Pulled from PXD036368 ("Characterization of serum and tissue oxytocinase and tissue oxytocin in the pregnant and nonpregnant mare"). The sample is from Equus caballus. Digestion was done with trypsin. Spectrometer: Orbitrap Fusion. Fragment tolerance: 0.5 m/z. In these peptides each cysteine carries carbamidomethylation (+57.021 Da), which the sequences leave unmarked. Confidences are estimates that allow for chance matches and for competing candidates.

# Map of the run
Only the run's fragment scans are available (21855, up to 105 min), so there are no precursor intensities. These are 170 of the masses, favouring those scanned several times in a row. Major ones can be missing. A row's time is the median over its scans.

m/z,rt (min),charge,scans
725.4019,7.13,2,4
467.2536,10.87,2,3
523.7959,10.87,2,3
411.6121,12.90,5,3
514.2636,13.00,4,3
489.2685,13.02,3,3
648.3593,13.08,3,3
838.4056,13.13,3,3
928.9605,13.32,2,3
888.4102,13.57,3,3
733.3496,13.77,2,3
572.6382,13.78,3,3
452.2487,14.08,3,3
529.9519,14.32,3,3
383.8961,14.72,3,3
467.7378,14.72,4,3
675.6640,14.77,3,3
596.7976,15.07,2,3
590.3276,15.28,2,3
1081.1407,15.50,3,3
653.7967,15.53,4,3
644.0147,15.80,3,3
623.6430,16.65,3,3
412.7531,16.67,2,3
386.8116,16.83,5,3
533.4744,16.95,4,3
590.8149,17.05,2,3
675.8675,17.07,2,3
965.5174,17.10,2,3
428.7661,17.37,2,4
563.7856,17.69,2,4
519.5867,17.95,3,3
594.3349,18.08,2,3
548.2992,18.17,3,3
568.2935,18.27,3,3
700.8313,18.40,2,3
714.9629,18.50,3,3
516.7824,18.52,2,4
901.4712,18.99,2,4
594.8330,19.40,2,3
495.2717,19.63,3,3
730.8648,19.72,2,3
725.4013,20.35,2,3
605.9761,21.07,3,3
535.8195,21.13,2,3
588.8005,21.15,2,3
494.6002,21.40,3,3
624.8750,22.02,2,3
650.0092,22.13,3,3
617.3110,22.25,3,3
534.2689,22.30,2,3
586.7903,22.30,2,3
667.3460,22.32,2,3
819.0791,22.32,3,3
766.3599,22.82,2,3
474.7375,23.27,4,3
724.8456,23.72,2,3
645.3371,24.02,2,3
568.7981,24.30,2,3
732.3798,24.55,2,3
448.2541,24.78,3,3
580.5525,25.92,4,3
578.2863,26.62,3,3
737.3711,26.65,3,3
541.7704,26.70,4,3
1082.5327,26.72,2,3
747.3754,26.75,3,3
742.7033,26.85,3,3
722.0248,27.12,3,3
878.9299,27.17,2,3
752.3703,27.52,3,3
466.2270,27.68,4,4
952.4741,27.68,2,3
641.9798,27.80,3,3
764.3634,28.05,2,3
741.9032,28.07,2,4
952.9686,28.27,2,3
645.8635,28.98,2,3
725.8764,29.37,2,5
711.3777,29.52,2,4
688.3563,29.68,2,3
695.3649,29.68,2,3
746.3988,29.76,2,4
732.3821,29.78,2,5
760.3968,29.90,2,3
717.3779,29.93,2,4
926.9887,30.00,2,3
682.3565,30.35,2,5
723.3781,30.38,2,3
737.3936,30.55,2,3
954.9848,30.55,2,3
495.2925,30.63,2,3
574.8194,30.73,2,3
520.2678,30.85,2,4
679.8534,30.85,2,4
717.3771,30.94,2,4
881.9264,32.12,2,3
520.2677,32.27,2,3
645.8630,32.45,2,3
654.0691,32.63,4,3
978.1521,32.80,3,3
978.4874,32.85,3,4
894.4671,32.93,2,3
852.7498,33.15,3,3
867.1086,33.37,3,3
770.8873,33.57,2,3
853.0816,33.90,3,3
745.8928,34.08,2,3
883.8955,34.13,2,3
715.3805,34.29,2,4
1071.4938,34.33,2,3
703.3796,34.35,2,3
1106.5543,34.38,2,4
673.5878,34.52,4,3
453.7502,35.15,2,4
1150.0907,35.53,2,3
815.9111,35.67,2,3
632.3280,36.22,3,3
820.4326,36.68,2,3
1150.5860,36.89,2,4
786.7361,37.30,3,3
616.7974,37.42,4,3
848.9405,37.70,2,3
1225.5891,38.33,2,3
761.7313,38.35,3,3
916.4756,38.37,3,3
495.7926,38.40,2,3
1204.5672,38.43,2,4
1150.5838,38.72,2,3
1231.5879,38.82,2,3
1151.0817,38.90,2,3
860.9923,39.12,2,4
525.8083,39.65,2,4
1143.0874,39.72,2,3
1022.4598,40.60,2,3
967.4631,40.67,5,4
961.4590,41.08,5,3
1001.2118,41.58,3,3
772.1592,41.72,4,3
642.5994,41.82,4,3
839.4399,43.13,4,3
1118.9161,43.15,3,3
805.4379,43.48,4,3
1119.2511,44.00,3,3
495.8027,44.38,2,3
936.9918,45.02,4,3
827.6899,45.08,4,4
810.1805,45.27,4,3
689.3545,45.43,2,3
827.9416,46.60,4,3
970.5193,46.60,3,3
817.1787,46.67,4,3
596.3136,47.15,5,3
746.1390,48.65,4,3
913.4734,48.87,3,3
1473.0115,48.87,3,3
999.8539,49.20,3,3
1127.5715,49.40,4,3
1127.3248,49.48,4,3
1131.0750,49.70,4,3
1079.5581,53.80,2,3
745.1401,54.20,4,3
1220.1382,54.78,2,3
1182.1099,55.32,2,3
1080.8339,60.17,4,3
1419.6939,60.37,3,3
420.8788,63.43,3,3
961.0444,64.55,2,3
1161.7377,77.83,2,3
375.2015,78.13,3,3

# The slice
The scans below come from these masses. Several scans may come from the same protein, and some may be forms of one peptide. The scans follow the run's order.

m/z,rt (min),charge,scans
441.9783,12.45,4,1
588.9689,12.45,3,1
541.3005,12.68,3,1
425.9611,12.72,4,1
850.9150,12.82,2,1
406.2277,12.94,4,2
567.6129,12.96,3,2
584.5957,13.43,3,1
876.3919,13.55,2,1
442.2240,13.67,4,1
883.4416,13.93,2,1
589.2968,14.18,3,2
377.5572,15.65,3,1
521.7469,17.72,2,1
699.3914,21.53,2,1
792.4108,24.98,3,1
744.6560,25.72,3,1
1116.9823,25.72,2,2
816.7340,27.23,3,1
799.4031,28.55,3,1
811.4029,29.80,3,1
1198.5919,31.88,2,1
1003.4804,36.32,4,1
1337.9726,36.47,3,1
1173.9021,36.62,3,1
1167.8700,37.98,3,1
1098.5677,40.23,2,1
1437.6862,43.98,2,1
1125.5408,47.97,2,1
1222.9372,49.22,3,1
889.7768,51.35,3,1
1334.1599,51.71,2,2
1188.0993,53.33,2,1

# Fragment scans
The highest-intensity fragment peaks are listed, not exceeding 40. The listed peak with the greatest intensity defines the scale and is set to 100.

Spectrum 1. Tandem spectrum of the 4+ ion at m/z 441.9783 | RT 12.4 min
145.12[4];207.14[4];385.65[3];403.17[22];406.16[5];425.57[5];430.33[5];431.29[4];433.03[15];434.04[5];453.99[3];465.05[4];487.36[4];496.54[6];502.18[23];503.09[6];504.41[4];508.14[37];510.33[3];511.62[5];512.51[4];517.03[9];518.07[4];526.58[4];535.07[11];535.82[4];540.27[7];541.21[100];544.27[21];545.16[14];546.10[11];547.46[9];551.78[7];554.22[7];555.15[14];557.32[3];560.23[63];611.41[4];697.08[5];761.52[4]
Call: SGVENGKPTHFTVYTK
How sure: confident
Could also be: nothing close
From: Filamin B (FLNB, A0A5F5PVA4)
Peak identities: 510.33 y4 | 547.46 y9^2+ | 697.08 y12^2+ | 761.52 y13^2+ | 508.14 y13^3+ | 541.21 y14^3+ | 560.23 y15^3+ | 145.12 b2 | 487.36 b5 | 544.27 b6 | 504.41 b10^2+ | 502.18 y13-H2O^3+

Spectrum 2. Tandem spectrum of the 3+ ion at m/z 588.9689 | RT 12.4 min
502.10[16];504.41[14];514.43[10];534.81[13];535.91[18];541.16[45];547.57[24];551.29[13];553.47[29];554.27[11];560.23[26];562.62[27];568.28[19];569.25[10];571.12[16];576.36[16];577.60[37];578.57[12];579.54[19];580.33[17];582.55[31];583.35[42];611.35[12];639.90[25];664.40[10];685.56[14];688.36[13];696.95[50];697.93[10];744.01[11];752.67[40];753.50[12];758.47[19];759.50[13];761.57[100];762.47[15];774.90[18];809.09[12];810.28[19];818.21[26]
The same neutral mass as scan 1, at another charge and at about the same time. Shared peaks include scan 1's b10^2+, y9^2+, y12^2+, y13^2+ and y14^3+.
Call: SGVENGKPTHFTVYTK
How sure: confident
Could also be: nothing close
From: Filamin B (FLNB, A0A5F5PVA4)
Peak identities: 758.47 y6 | 547.57 y9^2+ | 639.90 y11^2+ | 696.95 y12^2+ | 761.57 y13^2+ | 541.16 y14^3+ | 504.41 b10^2+ | 577.60 b11^2+ | 611.35 y5 or y10^2+ | 583.35 parent-H2O^3+

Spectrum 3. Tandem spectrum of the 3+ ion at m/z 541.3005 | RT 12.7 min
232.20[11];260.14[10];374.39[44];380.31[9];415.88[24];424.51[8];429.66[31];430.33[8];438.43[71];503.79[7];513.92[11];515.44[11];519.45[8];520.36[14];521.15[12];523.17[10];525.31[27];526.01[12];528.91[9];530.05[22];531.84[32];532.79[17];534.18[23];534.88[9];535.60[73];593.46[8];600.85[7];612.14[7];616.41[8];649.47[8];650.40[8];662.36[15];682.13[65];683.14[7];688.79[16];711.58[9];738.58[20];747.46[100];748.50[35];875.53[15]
Call: CVYKPVQPGPHVIK
How sure: confident
Could also be: nothing close
From: Filamin B (FLNB, A0A5F5PVA4)
Peak identities: 593.46 y5 | 650.40 y6 | 747.46 y7 | 600.85 y11^2+ | 515.44 b9^2+ | 738.58 b13^2+ | 534.18 b4-NH3 | 232.20 a2 | 260.14 b2 or y2 | 374.39 y7^2+ or b6^2+ | 438.43 y8^2+ or b7^2+ | 682.13 y12^2+ or b12^2+ | 875.53 y8 or b7 | 535.60 parent-H2O^3+ | 748.50 y7 iso1

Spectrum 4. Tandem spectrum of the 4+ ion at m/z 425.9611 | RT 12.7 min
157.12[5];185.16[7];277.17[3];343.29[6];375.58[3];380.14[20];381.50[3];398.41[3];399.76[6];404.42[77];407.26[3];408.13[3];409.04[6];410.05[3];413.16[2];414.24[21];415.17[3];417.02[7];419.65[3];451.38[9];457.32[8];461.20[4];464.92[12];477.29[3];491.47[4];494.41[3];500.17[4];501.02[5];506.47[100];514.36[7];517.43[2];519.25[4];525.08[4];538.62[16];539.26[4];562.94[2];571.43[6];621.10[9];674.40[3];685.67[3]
Call: SPFEVNVDKAHGDASK
How sure: confident
Could also be: nothing close
From: Filamin B (FLNB, A0A5F5PVA4)
Peak identities: 477.29 y5 | 407.26 y8^2+ | 464.92 y9^2+ | 514.36 y10^2+ | 571.43 y11^2+ | 621.10 y12^2+ | 414.24 y12^3+ | 457.32 y13^3+ | 506.47 y14^3+ | 538.62 y15^3+ | 185.16 b2 | 461.20 b4 | 674.40 b6 | 451.38 y13-H2O^3+ | 157.12 a2

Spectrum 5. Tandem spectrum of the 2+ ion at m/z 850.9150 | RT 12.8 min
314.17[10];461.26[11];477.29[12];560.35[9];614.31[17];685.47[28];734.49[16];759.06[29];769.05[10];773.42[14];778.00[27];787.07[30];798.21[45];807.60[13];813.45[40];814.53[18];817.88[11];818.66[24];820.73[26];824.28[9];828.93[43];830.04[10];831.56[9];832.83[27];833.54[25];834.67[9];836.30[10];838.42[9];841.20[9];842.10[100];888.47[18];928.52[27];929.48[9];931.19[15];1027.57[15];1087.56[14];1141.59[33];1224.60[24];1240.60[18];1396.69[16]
Call: SPFEVNVDKAHGDASK
How sure: confident
Could also be: nothing close
From: Filamin B (FLNB, A0A5F5PVA4)
Peak identities: 477.29 y5 | 614.31 y6 | 813.45 y8 | 928.52 y9 | 1027.57 y10 | 1141.59 y11 | 1240.60 y12 | 759.06 y14^2+ | 807.60 y15^2+ | 461.26 b4 | 560.35 b5 | 773.42 b7 | 888.47 b8 | 1087.56 b10 | 1224.60 b11 | 1396.69 b13 | 734.49 b14^2+ | 778.00 b15^2+ | 314.17 b3-H2O | 685.47 y7 or y13^2+ | 842.10 parent-H2O^2+ | 814.53 y8 iso1 | 929.48 y9 iso1

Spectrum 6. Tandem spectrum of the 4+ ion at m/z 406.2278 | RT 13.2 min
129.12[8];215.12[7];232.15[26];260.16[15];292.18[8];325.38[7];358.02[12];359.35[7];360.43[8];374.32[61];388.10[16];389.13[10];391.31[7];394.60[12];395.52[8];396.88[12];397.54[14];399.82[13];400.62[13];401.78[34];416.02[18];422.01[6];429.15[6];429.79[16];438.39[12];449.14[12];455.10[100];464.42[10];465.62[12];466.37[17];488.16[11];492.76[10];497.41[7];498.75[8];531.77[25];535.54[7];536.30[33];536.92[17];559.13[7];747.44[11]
Call: CVYKPVQPGPHVIK
How sure: confident
Could also be: nothing close
From: Filamin B (FLNB, A0A5F5PVA4)
Peak identities: 359.35 y3 | 536.30 y10^2+ | 358.02 y10^3+ | 422.01 b11^3+ | 492.76 b13^3+ | 129.12 y1-H2O | 232.15 a2 | 260.16 y2 or b2 | 374.32 y7^2+ or b6^2+ | 438.39 y8^2+ or b7^2+ | 455.10 y12^3+ or b12^3+ | 488.16 y9^2+ or y13^3+ | 747.44 b6 or y7 | 401.78 parent-H2O^4+

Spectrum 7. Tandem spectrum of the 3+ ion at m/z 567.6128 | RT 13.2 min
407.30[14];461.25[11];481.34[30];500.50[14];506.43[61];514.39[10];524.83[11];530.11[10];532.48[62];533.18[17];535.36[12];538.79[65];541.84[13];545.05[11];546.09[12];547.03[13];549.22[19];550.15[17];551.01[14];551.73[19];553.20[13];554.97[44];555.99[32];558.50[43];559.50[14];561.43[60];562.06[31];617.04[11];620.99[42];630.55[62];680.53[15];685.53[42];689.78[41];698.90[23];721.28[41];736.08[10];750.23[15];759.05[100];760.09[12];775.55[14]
Same neutral mass as scan 4, at another charge. Recurring here: scan 4's b4, y8^2+, y10^2+, y12^2+, y14^3+ and y15^3+.
Call: SPFEVNVDKAHGDASK
How sure: probable
Could also be: nothing close
From: Filamin B (FLNB, A0A5F5PVA4)
Peak identities: 407.30 y8^2+ | 514.39 y10^2+ | 620.99 y12^2+ | 759.05 y14^2+ | 506.43 y14^3+ | 538.79 y15^3+ | 461.25 b4 | 698.90 b13^2+ | 685.53 y13^2+ or y7

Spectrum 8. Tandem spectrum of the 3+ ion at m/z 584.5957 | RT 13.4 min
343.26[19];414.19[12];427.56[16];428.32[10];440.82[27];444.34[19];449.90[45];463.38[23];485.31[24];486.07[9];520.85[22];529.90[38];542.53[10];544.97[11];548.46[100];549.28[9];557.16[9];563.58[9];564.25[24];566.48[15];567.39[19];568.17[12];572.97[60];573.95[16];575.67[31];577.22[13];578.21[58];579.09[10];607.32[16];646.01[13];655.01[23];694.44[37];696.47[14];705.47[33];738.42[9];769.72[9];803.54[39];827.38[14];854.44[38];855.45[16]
Call: SRM[Oxidation]DGTYACSYTPVK
How sure: confident
Could also be: nothing close
From: Filamin B (FLNB, A0A5F5PVA4)
Peak identities: 343.26 y3 | 444.34 y4 | 607.32 y5 | 694.44 y6 | 854.44 y7 | 463.38 y8^2+ | 544.97 y9^2+ | 827.38 b7 | 414.19 b7^2+ | 449.90 b8^2+ | 529.90 b9^2+ | 655.01 b11^2+ | 705.47 b12^2+ | 803.54 b14^2+ | 440.82 b8-H2O^2+ | 520.85 b9-H2O^2+ | 564.25 b10-H2O^2+ | 696.47 b12-H2O^2+ | 855.45 y7 iso1

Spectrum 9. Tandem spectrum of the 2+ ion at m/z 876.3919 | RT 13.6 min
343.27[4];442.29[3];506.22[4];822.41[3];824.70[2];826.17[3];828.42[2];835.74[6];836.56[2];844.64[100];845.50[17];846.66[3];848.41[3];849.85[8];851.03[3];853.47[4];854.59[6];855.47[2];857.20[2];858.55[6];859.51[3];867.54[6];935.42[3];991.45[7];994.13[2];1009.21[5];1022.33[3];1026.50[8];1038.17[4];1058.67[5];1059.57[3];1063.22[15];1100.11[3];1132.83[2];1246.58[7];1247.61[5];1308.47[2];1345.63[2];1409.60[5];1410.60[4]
Call: SRM[Oxidation]DGTYACSYTPVK
How sure: probable
Could also be: nothing close
From: Filamin B (FLNB, A0A5F5PVA4)
Peak identities: 343.27 y3 | 1246.58 y11 | 506.22 b4 | 1308.47 b11 | 1409.60 b12 | 867.54 parent-H2O^2+ | 1247.61 y11 iso1 | 1410.60 b12 iso1

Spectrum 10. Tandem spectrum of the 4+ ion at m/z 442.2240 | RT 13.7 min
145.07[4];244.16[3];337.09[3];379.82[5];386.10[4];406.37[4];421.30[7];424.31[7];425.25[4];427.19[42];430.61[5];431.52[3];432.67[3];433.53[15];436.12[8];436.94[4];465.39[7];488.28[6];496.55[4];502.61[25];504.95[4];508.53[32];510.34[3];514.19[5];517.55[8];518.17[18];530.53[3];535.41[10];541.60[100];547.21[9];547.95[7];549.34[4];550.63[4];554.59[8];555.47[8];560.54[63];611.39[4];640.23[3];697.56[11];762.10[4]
Against scan 1, this peptide measures about 0.98 Da heavier. Shared peaks include that scan's b2, y4, y9^2+, y12^2+, y13^3+, y14^3+ and y15^3+.
Call: SGVEN[Deamidated]GKPTHFTVYTK
How sure: probable
Could also be: nothing close
From: Filamin B (FLNB, A0A5F5PVA4)
Peak identities: 510.34 y4 | 547.21 y9^2+ | 697.56 y12^2+ | 762.10 y13^2+ | 508.53 y13^3+ | 541.60 y14^3+ | 560.54 y15^3+ | 145.07 b2 | 244.16 b3 | 488.28 b5 | 504.95 b10^2+ | 427.19 y11^3+ or b9-H2O^2+ | 502.61 y13-H2O^3+ or y13-NH3^3+

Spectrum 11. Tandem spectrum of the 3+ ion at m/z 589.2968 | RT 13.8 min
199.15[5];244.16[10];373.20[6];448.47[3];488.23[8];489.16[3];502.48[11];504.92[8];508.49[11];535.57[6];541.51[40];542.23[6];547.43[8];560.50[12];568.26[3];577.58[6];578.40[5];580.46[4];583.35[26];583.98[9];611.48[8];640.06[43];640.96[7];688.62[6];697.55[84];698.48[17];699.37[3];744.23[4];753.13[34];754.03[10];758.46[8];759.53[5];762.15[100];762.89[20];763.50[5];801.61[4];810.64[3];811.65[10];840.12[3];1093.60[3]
Same neutral mass as scan 10, in a different charge state and at about the same time. The peaks in common include that scan's b5, b10^2+, y9^2+, y12^2+, y13^2+, y13^3+, y14^3+ and y15^3+.
Call: SGVEN[Deamidated]GKPTHFTVYTK
How sure: confident
Could also be: nothing close
From: Filamin B (FLNB, A0A5F5PVA4)
Peak identities: 758.46 y6 | 448.47 y7^2+ | 1093.60 y9 | 547.43 y9^2+ | 640.06 y11^2+ | 697.55 y12^2+ | 762.15 y13^2+ | 508.49 y13^3+ | 811.65 y14^2+ | 541.51 y14^3+ | 840.12 y15^2+ | 560.50 y15^3+ | 244.16 b3 | 373.20 b4 | 488.23 b5 | 504.92 b10^2+ | 810.64 b15^2+ | 753.13 y13-H2O^2+ | 502.48 y13-H2O^3+ | 801.61 b15-H2O^2+ | 583.35 parent-H2O^3+ | 489.16 b5 iso1 | 759.53 y6 iso1

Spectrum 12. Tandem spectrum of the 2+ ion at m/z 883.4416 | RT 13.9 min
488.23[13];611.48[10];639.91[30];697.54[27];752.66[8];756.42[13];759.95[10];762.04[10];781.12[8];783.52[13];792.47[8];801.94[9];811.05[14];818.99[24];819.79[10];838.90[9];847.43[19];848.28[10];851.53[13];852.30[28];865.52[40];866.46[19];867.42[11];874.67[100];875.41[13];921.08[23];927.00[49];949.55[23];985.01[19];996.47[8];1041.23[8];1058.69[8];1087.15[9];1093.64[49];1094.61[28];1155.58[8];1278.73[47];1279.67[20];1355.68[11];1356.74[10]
The same neutral mass as scan 11, at another charge and at about the same time. The peaks in common include scan 11's b5, y9, y11^2+, y12^2+ and y13^2+.
Call: SGVEN[Deamidated]GKPTHFTVYTK
How sure: confident
Could also be: nothing close
From: Filamin B (FLNB, A0A5F5PVA4)
Peak identities: 996.47 y8 | 1093.64 y9 | 1278.73 y11 | 639.91 y11^2+ | 697.54 y12^2+ | 762.04 y13^2+ | 488.23 b5 | 1155.58 b11 | 1355.68 b13 | 759.95 b14^2+ | 611.48 y5 or y10^2+ | 874.67 parent-H2O^2+ | 1094.61 y9 iso1 | 1279.67 y11 iso1 | 1356.74 b13 iso1

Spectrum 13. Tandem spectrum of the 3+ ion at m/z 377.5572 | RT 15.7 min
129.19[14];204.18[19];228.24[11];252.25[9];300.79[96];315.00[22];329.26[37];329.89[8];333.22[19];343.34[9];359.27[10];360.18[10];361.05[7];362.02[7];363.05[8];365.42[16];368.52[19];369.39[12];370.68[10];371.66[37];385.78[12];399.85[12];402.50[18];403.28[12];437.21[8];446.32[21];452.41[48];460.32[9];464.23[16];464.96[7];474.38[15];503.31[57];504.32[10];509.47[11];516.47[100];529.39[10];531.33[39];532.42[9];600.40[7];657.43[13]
Call: VKVFGPGIEGK
How sure: confident
Could also be: nothing close
From: Filamin B (FLNB, A0A5F5PVA4)
Peak identities: 204.18 y2 | 333.22 y3 | 446.32 y4 | 503.31 y5 | 252.25 y5^2+ | 600.40 y6 | 300.79 y6^2+ | 657.43 y7 | 329.26 y7^2+ | 452.41 y9^2+ | 516.47 y10^2+ | 228.24 b2 | 474.38 b4 | 531.33 b5 | 315.00 b6^2+ | 343.34 b7^2+ | 399.85 b8^2+ | 464.23 b9^2+ | 129.19 y1-H2O | 371.66 parent-H2O^3+ | 504.32 y5 iso1 | 532.42 b5 iso1

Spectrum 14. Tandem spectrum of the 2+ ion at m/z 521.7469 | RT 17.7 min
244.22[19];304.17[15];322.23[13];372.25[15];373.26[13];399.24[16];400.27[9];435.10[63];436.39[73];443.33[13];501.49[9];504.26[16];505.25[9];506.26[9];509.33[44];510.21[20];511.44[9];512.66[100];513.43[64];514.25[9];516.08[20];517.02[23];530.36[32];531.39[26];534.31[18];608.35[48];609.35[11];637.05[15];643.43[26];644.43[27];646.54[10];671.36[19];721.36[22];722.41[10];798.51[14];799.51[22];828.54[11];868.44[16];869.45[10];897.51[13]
Call: SSFLVDCSK
How sure: likely
Could also be: nothing close
From: Filamin B (FLNB, A0A5F5PVA4), if the peptide is right
Peak identities: 509.33 y4 | 608.35 y5 | 721.36 y6 | 868.44 y7 | 322.23 b3 | 534.31 b5 | 304.17 b3-H2O | 435.10 b4 or y7^2+ | 512.66 parent-H2O^2+ | 510.21 y4 iso1 | 609.35 y5 iso1 | 722.41 y6 iso1 | 869.45 y7 iso1

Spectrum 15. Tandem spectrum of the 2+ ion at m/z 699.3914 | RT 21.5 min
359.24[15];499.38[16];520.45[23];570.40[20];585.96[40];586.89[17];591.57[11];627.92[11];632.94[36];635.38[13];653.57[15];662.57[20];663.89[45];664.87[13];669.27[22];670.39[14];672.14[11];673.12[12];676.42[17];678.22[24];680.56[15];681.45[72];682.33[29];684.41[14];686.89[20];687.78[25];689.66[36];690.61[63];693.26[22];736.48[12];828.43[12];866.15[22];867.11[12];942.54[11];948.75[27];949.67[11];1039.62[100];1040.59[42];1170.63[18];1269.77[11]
Call: KVMPCLVAPVAGR
How sure: confident
Could also be: nothing close
From: Filamin B (FLNB, A0A5F5PVA4)
Peak identities: 499.38 y5 | 570.40 y6 | 942.54 y9 | 1039.62 y10 | 520.45 y10^2+ | 1170.63 y11 | 585.96 y11^2+ | 1269.77 y12 | 635.38 y12^2+ | 359.24 b3 | 828.43 b7 | 690.61 parent-H2O^2+ | 1040.59 y10 iso1

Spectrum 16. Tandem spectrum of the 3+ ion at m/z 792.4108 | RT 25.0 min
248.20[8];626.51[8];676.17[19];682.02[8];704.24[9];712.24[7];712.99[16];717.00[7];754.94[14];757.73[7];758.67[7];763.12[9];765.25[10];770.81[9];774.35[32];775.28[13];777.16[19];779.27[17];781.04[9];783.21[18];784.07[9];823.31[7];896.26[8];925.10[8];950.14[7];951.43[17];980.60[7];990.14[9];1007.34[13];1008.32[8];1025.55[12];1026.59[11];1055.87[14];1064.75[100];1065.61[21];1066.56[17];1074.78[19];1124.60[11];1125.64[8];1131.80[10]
Call: INGLENRVEVGKDQEFAIDTK
How sure: confident
Could also be: nothing close
From: Filamin B (FLNB, A0A5F5PVA4)
Peak identities: 248.20 y2 | 823.31 y7 | 951.43 y8 | 626.51 y11^2+ | 676.17 y12^2+ | 925.10 y16^2+ | 1074.78 y19^2+ | 717.00 y19^3+ | 1131.80 y20^2+ | 754.94 y20^3+ | 896.26 b8 | 1025.55 b9 | 1124.60 b10 | 712.99 b13^2+ | 777.16 b14^2+ | 1007.34 b18^2+ | 1064.75 b19^2+ | 781.04 y14-H2O^2+ | 980.60 y17-H2O^2+ | 1125.64 b10 iso1

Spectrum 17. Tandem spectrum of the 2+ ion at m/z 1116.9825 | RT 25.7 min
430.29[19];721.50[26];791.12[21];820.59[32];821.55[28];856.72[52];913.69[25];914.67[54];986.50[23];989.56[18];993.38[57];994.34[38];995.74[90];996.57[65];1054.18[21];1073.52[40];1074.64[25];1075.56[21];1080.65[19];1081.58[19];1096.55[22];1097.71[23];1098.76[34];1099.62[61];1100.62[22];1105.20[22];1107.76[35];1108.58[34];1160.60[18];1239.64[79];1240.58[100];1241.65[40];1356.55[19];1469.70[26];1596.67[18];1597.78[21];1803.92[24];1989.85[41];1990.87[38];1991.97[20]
Call: IEYDDQNDGSCDVKYWPK picked at isotope +1
How sure: likely
Could also be: IEYDDQN[Deamidated]DGSCDVKYWPK - unlikely
A deamidated peptide is hard to tell from a heavier isotope of the unmodified one.
From: Filamin B (FLNB, A0A5F5PVA4)
Peak identities (best match): 430.29 y3 | 721.50 y5 | 820.59 y6 | 1239.64 y10 | 1596.67 y13 | 856.72 y14^2+ | 1989.85 y16 | 995.74 y16^2+ | 993.38 b8 | 1107.76 parent-H2O^2+ | 994.34 b8 iso1 | 1597.78 y13 iso1 | 1990.87 y16 iso1

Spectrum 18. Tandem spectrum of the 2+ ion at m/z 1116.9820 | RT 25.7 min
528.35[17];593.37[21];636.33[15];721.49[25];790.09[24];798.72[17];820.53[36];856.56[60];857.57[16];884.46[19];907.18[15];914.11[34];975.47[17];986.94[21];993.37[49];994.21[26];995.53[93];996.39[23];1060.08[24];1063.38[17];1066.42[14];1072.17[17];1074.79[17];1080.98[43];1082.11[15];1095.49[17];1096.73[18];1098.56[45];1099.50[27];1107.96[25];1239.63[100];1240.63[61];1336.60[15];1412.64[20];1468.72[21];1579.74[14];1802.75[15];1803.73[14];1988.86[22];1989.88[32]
Call: IEYDDQNDGSCDVKYWPK picked at isotope +1
How sure: confident
Could also be: nothing close
From: Filamin B (FLNB, A0A5F5PVA4)
Peak identities: 593.37 y4 | 721.49 y5 | 820.53 y6 | 1095.49 y8 | 1239.63 y10 | 1468.72 y12 | 856.56 y14^2+ | 914.11 y15^2+ | 1989.88 y16 | 995.53 y16^2+ | 1060.08 y17^2+ | 636.33 b5 | 993.37 b8 | 1412.64 b12 | 1802.75 b15 | 1988.86 b16 | 1336.60 y11-H2O | 1579.74 y13-NH3 | 790.09 y13-H2O^2+ | 975.47 b8-H2O | 994.21 b8 iso1 | 1240.63 y10 iso1 | 1803.73 b15 iso1

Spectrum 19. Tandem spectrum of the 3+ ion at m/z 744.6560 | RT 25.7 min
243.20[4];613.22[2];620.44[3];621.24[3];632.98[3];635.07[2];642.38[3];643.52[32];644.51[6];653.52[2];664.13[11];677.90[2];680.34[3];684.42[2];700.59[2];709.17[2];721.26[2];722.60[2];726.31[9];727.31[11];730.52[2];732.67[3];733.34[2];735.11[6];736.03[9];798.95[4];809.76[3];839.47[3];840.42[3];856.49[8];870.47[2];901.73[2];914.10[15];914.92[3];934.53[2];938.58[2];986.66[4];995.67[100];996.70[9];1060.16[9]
Call: IEYDDQNDGSCDVKYWPK
How sure: confident
Could also be: nothing close
From: Filamin B (FLNB, A0A5F5PVA4)
Peak identities: 721.26 y5 | 620.44 y10^2+ | 677.90 y11^2+ | 735.11 y12^2+ | 798.95 y13^2+ | 856.49 y14^2+ | 914.10 y15^2+ | 995.67 y16^2+ | 664.13 y16^3+ | 1060.16 y17^2+ | 243.20 b2 | 726.31 y12-NH3^2+ or y12-H2O^2+

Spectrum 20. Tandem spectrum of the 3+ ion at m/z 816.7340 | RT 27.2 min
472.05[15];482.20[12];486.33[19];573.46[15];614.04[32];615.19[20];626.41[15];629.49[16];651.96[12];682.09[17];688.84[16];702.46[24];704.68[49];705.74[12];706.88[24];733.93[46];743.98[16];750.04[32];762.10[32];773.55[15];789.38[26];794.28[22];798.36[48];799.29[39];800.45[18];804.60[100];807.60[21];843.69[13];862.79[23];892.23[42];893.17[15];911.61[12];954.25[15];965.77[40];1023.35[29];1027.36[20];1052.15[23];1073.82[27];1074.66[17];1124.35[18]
Call: EATTDFM[Oxidation]IDSRPLTQVGGDHIK picked at isotope +1
How sure: probable
Could also be: nothing close
From: Filamin B (FLNB, A0A5F5PVA4)
Peak identities: 626.41 y6 | 954.25 y9 | 704.68 y13^2+ | 762.10 y14^2+ | 892.23 y16^2+ | 965.77 y17^2+ | 1073.82 y19^2+ | 1124.35 y20^2+ | 750.04 y20^3+ | 773.55 y21^3+ | 798.36 b14^2+ | 911.61 b16^2+ | 794.28 b7-H2O

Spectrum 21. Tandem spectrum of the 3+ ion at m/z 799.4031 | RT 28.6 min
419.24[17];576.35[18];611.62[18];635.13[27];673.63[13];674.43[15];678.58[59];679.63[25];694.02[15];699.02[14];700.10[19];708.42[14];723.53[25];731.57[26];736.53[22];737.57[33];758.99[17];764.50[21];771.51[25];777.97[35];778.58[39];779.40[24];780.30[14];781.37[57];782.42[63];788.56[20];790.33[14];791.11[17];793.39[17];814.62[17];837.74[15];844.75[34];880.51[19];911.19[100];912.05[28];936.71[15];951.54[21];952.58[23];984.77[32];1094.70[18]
Call: ADIEM[Oxidation]PFDPSKVVASGPGLQHGK
How sure: probable
Could also be: nothing close
From: Filamin B (FLNB, A0A5F5PVA4)
Peak identities: 736.53 y7 | 880.51 y9 | 951.54 y10 | 731.57 y15^2+ | 911.19 y18^2+ | 984.77 y19^2+ | 700.10 y20^3+ | 737.57 y21^3+ | 576.35 b5 | 723.53 b13^2+ | 758.99 b14^2+

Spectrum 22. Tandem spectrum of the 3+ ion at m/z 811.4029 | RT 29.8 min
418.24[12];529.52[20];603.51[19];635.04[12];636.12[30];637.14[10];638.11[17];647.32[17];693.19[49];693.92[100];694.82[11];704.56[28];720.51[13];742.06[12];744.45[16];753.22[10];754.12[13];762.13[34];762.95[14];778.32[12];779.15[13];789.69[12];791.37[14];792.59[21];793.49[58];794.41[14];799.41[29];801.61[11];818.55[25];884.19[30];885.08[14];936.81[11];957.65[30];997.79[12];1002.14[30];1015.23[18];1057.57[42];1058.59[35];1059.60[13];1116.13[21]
Call: EATTDFMIDSRPLTQVGGDHIK picked at isotope +1
How sure: probable
Could also be: nothing close
From: Filamin B (FLNB, A0A5F5PVA4)
Peak identities: 704.56 y13^2+ | 762.13 y14^2+ | 818.55 y15^2+ | 884.19 y16^2+ | 957.65 y17^2+ | 1015.23 y18^2+ | 1116.13 y20^2+ | 647.32 b6-H2O | 778.32 b7-H2O

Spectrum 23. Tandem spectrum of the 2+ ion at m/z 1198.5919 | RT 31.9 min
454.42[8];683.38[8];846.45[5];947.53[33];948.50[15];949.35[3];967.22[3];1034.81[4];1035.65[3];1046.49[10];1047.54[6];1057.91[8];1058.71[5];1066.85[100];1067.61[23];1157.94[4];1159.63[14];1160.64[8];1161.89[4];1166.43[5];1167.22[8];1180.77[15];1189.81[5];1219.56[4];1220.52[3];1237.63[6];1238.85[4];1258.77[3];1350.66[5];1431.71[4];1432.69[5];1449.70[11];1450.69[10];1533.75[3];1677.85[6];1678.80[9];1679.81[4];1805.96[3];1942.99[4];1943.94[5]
Call: YTPTQQGSM[Oxidation]QVLVTYGGDPIPK
How sure: confident
Could also be: nothing close
From: Filamin B (FLNB, A0A5F5PVA4)
Peak identities: 454.42 y4 | 683.38 y7 | 947.53 y9 | 1046.49 y10 | 1159.63 y11 | 1258.77 y12 | 1677.85 y16 | 1805.96 y17 | 1066.85 y20^2+ | 1237.63 b11 | 1350.66 b12 | 1449.70 b13 | 1942.99 b18 | 1219.56 b11-H2O | 1431.71 b13-H2O | 1432.69 b13-NH3 | 1057.91 y20-H2O^2+ or y20-NH3^2+ | 1189.81 parent-H2O^2+ | 948.50 y9 iso1 | 1047.54 y10 iso1 | 1160.64 y11 iso1 | 1450.69 b13 iso1 | 1943.94 b18 iso1

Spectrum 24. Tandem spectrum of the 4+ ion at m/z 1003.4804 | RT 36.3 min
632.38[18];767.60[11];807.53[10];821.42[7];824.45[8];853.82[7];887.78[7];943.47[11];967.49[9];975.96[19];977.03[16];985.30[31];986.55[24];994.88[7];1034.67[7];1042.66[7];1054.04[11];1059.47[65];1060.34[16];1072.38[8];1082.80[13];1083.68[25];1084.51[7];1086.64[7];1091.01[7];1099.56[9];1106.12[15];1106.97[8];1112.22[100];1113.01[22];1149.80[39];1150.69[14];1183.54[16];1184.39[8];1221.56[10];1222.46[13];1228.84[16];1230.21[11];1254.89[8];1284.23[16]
Call: FTVDTISAGQGDLM[Oxidation]VFVEDPEGNKEEAQVTPANDKNK picked at isotope +1
How sure: probable
Could also be: nothing close
From: Filamin B (FLNB, A0A5F5PVA4)
Peak identities: 986.55 y9 | 985.30 y18^2+ | 1042.66 y19^2+ | 1230.21 y22^2+ | 1112.22 y31^3+ | 1149.80 y32^3+ | 1183.54 y33^3+ | 1254.89 y35^3+ | 1284.23 b24^2+ | 1059.47 y29^3+ or b11-H2O

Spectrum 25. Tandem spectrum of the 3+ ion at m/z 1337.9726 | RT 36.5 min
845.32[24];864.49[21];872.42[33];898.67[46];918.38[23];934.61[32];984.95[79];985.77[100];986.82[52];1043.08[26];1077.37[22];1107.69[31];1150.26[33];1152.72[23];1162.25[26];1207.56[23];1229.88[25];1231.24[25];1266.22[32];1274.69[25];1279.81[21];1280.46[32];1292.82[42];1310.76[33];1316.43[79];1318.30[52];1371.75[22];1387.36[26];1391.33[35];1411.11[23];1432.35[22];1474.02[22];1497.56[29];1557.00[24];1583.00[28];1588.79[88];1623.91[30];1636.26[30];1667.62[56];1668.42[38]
Call: FTVDTISAGQGDLM[Oxidation]VFVEDPEGNKEEAQVTPANDKNK picked at isotope +2
How sure: unlikely
Could also be: FTVDTISAGQGDLM[Oxidation]VFVEDPEGN[Deamidated]KEEAQVTPANDKNK picked at isotope +1 - unlikely; FTVDTISAGQGDLM[Oxidation]VFVEDPEGNKEEAQVTPANDKN[Deamidated]K picked at isotope +1 - unlikely; FTVDTISAGQGDLM[Oxidation]VFVEDPEGNKEEAQVTPAN[Deamidated]DKNK picked at isotope +1 - unlikely
A deamidated peptide is hard to tell from a heavier isotope of the unmodified one.
From: Filamin B (FLNB, A0A5F5PVA4), if the peptide is right
Peak identities (best match): 984.95 y18^2+ | 1229.88 y22^2+ | 1279.81 y23^2+ | 1623.91 y30^2+ | 1667.62 y31^2+ | 1077.37 b11 | 864.49 a9

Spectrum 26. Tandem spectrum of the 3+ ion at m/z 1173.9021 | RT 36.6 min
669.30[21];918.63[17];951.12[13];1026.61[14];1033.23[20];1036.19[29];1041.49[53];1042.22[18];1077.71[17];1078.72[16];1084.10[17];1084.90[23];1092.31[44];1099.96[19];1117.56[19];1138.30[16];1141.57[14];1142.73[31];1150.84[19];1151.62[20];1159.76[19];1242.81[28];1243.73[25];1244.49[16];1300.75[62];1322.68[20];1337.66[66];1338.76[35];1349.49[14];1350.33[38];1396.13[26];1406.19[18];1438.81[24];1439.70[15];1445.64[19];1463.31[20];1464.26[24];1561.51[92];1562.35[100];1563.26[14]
Call: GLVEPVNIVDNGDGTHTVTYTPSQEGPYM[Oxidation]VSVK
How sure: probable
Could also be: nothing close
From: Filamin B (FLNB, A0A5F5PVA4)
Peak identities: 1337.66 y12 | 669.30 y12^2+ | 1438.81 y13 | 1099.96 y20^2+ | 1242.81 y23^2+ | 1349.49 y25^2+ | 1406.19 y26^2+ | 1463.31 y27^2+ | 1561.51 y29^2+ | 1117.56 y31^3+ | 1322.68 b13 | 1092.31 b21^2+ | 951.12 b19-H2O^2+ | 1041.49 b20^2+ or y29^3+ | 1338.76 y12 iso1 | 1439.70 y13 iso1

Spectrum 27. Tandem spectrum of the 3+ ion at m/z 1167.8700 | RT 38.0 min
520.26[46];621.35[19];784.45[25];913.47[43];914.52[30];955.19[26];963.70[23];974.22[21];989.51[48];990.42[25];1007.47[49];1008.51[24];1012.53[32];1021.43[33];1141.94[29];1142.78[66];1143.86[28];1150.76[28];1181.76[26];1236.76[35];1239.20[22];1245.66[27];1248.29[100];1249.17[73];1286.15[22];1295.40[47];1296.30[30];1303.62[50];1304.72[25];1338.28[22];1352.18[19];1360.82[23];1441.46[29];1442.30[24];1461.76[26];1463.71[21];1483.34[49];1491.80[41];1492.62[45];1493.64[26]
Call: AHIANPSGASTPCFITDNADGTYQVEYTPFEK
How sure: probable
Could also be: nothing close
From: Filamin B (FLNB, A0A5F5PVA4)
Peak identities: 520.26 y4 | 621.35 y5 | 784.45 y6 | 913.47 y7 | 1012.53 y8 | 1303.62 y10 | 1461.76 y12 | 1248.29 y21^2+ | 1007.47 b11 | 963.70 b19^2+ | 1021.43 b20^2+ | 1181.76 b23^2+ | 1245.66 b24^2+ | 1295.40 b25^2+ | 1441.46 b27^2+ | 1491.80 b28^2+ | 1239.20 y21-H2O^2+ | 1236.76 b24-H2O^2+ | 1286.15 b25-H2O^2+ | 989.51 y17^2+ or b11-H2O | 914.52 y7 iso1 | 1008.51 b11 iso1 | 1304.72 y10 iso1

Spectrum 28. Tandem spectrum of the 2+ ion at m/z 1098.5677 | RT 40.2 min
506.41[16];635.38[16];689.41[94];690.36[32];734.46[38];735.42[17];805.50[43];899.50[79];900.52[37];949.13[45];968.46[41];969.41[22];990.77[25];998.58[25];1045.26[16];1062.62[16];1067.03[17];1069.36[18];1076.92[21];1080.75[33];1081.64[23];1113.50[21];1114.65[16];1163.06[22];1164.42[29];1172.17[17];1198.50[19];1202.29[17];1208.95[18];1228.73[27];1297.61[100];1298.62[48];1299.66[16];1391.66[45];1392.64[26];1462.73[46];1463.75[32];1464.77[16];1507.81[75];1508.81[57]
Call: GLHVVEVAYDDVPIPNSPFK
How sure: probable
Could also be: nothing close
From: Filamin B (FLNB, A0A5F5PVA4)
Peak identities: 689.41 y6 | 899.50 y8 | 998.58 y9 | 1113.50 y10 | 1228.73 y11 | 1391.66 y12 | 1462.73 y13 | 506.41 b5 | 635.38 b6 | 734.46 b7 | 805.50 b8 | 968.46 b9 | 1198.50 b11 | 1297.61 b12 | 1507.81 b14 | 690.36 y6 iso1 | 735.42 b7 iso1 | 900.52 y8 iso1 | 969.41 b9 iso1 | 1114.65 y10 iso1 | 1298.62 b12 iso1 | 1392.64 y12 iso1 | 1463.75 y13 iso1 | 1508.81 b14 iso1

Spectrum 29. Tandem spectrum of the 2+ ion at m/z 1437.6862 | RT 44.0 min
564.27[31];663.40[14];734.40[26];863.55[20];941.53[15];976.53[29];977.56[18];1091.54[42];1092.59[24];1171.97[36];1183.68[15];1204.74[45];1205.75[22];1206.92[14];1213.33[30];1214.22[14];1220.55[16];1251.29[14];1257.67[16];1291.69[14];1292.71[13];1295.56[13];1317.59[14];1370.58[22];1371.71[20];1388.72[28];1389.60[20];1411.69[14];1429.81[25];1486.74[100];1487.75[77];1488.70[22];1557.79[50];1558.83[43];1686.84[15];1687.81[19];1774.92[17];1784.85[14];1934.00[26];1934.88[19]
Call: VGEAGLLSVDCSEAGPGALDLEAVSDSGAK
How sure: probable
Could also be: nothing close
From: Filamin B (FLNB, A0A5F5PVA4)
Peak identities: 564.27 y6 | 663.40 y7 | 734.40 y8 | 863.55 y9 | 976.53 y10 | 1091.54 y11 | 1204.74 y12 | 1429.81 y15 | 1486.74 y16 | 1557.79 y17 | 1686.84 y18 | 1934.00 y20 | 941.53 b10 | 1317.59 b13 | 1388.72 b14 | 1257.67 y13-H2O | 1411.69 y15-H2O | 1370.58 b14-H2O | 977.56 y10 iso1 | 1092.59 y11 iso1 | 1205.75 y12 iso1 | 1371.71 b14-H2O iso1 | 1389.60 b14 iso1 | 1487.75 y16 iso1 | 1558.83 y17 iso1 | 1687.81 y18 iso1 | 1934.88 y20 iso1

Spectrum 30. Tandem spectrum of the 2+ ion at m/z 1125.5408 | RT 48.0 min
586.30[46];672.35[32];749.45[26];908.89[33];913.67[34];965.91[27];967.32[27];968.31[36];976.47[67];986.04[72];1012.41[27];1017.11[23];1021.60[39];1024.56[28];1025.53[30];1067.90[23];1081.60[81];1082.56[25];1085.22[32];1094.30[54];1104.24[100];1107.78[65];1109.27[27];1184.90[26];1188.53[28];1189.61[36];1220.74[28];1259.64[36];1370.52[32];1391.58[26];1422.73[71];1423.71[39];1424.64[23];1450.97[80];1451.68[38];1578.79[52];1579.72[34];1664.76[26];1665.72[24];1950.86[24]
Call: [Gln->pyro-Glu]-QKGFLDGVYAFEYYPSTPGK
How sure: probable
Could also be: nothing close
From: Filamin B (FLNB, A0A5F5PVA4)
Peak identities: 586.30 y6 | 749.45 y7 | 1188.53 y10 | 1259.64 y11 | 1422.73 y12 | 1578.79 y14 | 672.35 b6 | 1664.76 b14 | 1423.71 y12 iso1 | 1579.72 y14 iso1 | 1665.72 b14 iso1

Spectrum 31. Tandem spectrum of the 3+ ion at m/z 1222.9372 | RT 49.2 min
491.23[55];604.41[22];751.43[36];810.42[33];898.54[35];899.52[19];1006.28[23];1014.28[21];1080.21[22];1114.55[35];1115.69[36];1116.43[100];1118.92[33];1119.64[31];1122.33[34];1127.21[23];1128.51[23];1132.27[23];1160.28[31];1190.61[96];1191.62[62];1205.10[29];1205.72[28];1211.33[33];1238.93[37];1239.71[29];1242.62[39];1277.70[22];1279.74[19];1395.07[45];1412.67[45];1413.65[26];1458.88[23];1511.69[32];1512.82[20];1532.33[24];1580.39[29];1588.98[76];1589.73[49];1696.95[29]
Call: VGEPGQAGNPALVSAYGAGLEGGTTGIQSEFFINTTR
How sure: probable
Could also be: nothing close
From: Filamin B (FLNB, A0A5F5PVA4)
Peak identities: 491.23 y4 | 604.41 y5 | 751.43 y6 | 898.54 y7 | 1114.55 y9 | 1242.62 y10 | 1412.67 y12 | 1014.28 y19^2+ | 1160.28 y22^2+ | 1238.93 y24^2+ | 810.42 b9 | 1190.61 b13 | 1277.70 b14 | 1511.69 b16 | 1128.51 b25^2+ | 1458.88 b31^2+ | 1532.33 b32^2+ | 1588.98 b33^2+ | 1279.74 y25-H2O^2+ | 899.52 y7 iso1 | 1191.62 b13 iso1 | 1413.65 y12 iso1 | 1512.82 b16 iso1

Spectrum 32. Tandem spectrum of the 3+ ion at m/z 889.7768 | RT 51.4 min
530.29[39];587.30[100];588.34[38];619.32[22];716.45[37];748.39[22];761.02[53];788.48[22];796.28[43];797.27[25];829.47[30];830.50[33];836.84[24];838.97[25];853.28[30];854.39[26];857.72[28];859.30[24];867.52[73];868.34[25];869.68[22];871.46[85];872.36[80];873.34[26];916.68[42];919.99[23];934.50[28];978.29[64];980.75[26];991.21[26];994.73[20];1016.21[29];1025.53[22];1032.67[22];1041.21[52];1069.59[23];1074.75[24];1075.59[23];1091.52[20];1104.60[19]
Call: SADFVVESVGSEVGSLGFAIEGPSQAK
How sure: probable
Could also be: nothing close
From: Filamin B (FLNB, A0A5F5PVA4)
Peak identities: 530.29 y5 | 587.30 y6 | 716.45 y7 | 829.47 y8 | 1104.60 y11 | 838.97 y17^2+ | 867.52 y18^2+ | 1074.75 y22^2+ | 619.32 b6 | 748.39 b7 | 934.50 b9 | 919.99 b19^2+ | 1041.21 b21^2+ | 1069.59 b22^2+ | 1016.21 y21-H2O^2+ | 588.34 y6 iso1

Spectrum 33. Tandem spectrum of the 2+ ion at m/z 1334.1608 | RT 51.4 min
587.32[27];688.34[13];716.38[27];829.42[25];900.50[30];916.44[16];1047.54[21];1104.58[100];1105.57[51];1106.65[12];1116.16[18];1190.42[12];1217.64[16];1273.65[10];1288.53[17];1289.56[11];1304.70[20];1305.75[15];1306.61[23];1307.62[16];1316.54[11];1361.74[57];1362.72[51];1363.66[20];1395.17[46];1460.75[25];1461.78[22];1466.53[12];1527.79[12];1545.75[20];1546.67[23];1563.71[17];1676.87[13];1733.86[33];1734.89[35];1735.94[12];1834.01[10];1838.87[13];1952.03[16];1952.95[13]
The same neutral mass as scan 32, at another charge and at about the same time. Recurring here: that scan's y6, y7, y8 and y11.
Call: SADFVVESVGSEVGSLGFAIEGPSQAK
How sure: probable
Could also be: nothing close
From: Filamin B (FLNB, A0A5F5PVA4)
Peak identities: 587.32 y6 | 716.38 y7 | 829.42 y8 | 900.50 y9 | 1047.54 y10 | 1104.58 y11 | 1217.64 y12 | 1304.70 y13 | 1361.74 y14 | 1460.75 y15 | 1676.87 y17 | 1733.86 y18 | 1306.61 b13 | 1363.66 b14 | 1563.71 b16 | 1838.87 b19 | 1952.03 b20 | 916.44 b9-H2O | 1288.53 b13-H2O | 1545.75 b16-H2O | 1105.57 y11 iso1 | 1289.56 b13-H2O iso1 | 1305.75 y13 iso1 | 1307.62 b13 iso1 | 1362.72 y14 iso1 | 1461.78 y15 iso1 | 1734.89 y18 iso1 | 1952.95 b20 iso1

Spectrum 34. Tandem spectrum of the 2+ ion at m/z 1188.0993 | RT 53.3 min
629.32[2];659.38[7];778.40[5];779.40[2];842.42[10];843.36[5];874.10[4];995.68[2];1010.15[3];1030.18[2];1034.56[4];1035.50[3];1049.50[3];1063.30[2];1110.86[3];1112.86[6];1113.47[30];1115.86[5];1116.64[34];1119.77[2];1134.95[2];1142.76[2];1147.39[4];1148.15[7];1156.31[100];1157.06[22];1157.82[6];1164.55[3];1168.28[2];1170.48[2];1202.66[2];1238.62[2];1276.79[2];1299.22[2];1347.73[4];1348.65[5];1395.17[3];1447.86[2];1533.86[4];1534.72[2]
Call: [Gln->pyro-Glu]-QM[Oxidation]QLENVSVALEFLDRENIK
How sure: probable
Could also be: nothing close
From: Filamin B (FLNB, A0A5F5PVA4)
Peak identities: 659.38 y5 | 1034.56 y8 | 1276.79 y10 | 1347.73 y11 | 1533.86 y13 | 874.10 y15^2+ | 629.32 b5 | 842.42 b7 | 843.36 b7 iso1 | 1534.72 y13 iso1

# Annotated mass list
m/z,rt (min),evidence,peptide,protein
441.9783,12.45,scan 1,SGVENGKPTHFTVYTK,FLNB
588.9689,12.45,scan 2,SGVENGKPTHFTVYTK,FLNB
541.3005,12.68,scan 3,CVYKPVQPGPHVIK,FLNB
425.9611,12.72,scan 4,SPFEVNVDKAHGDASK,FLNB
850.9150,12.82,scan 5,SPFEVNVDKAHGDASK,FLNB
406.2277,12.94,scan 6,CVYKPVQPGPHVIK,FLNB
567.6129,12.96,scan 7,SPFEVNVDKAHGDASK,FLNB
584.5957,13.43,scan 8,SRM[Oxidation]DGTYACSYTPVK,FLNB
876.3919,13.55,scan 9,SRM[Oxidation]DGTYACSYTPVK,FLNB
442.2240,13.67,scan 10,SGVEN[Deamidated]GKPTHFTVYTK,FLNB
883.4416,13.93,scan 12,SGVEN[Deamidated]GKPTHFTVYTK,FLNB
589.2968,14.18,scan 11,SGVEN[Deamidated]GKPTHFTVYTK,FLNB
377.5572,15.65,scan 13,VKVFGPGIEGK,FLNB
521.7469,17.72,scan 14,SSFLVDCSK (uncertain),"FLNB, if the peptide is right"
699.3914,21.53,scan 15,KVMPCLVAPVAGR,FLNB
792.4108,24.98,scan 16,INGLENRVEVGKDQEFAIDTK,FLNB
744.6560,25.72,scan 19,IEYDDQNDGSCDVKYWPK,FLNB
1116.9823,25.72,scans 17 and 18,IEYDDQNDGSCDVKYWPK picked at isotope +1,FLNB
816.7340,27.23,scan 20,EATTDFM[Oxidation]IDSRPLTQVGGDHIK picked at isotope +1,FLNB
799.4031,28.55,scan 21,ADIEM[Oxidation]PFDPSKVVASGPGLQHGK,FLNB
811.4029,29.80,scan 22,EATTDFMIDSRPLTQVGGDHIK picked at isotope +1,FLNB
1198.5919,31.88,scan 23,YTPTQQGSM[Oxidation]QVLVTYGGDPIPK,FLNB
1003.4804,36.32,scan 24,FTVDTISAGQGDLM[Oxidation]VFVEDPEGNKEEAQVTPANDKNK picked at isotope +1,FLNB
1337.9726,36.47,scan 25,FTVDTISAGQGDLM[Oxidation]VFVEDPEGNKEEAQVTPANDKNK picked at isotope +2 (only a guess),"FLNB, if the peptide is right"
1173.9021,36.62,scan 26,GLVEPVNIVDNGDGTHTVTYTPSQEGPYM[Oxidation]VSVK,FLNB
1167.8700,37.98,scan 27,AHIANPSGASTPCFITDNADGTYQVEYTPFEK,FLNB
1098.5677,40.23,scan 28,GLHVVEVAYDDVPIPNSPFK,FLNB
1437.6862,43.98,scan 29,VGEAGLLSVDCSEAGPGALDLEAVSDSGAK,FLNB
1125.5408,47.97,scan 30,[Gln->pyro-Glu]-QKGFLDGVYAFEYYPSTPGK,FLNB
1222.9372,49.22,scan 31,VGEPGQAGNPALVSAYGAGLEGGTTGIQSEFFINTTR,FLNB
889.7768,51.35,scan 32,SADFVVESVGSEVGSLGFAIEGPSQAK,FLNB
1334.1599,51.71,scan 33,SADFVVESVGSEVGSLGFAIEGPSQAK,FLNB
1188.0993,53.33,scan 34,[Gln->pyro-Glu]-QM[Oxidation]QLENVSVALEFLDRENIK,FLNB

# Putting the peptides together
- Scans 1, 2, 3, 4, 5, 6, 7, 8, 9, 10, 11, 12, 13, 15, 16, 17, 18, 19, 20, 21, 22, 23, 24, 26, 27, 28, 29, 30, 31, 32, 33 and 34: 20 peptides of Filamin B (FLNB, A0A5F5PVA4). These scans cover residues 74-93, 277-313, 341-356, 416-429, 503-522, 567-611, 698-712, 858-873, 910-931, 949-969, 987-999, 1125-1177, 1231-1241, 1246-1319, 1495-1527 and 2406-2442 of its 2633 residues. Scans 14 and 25 may belong here too.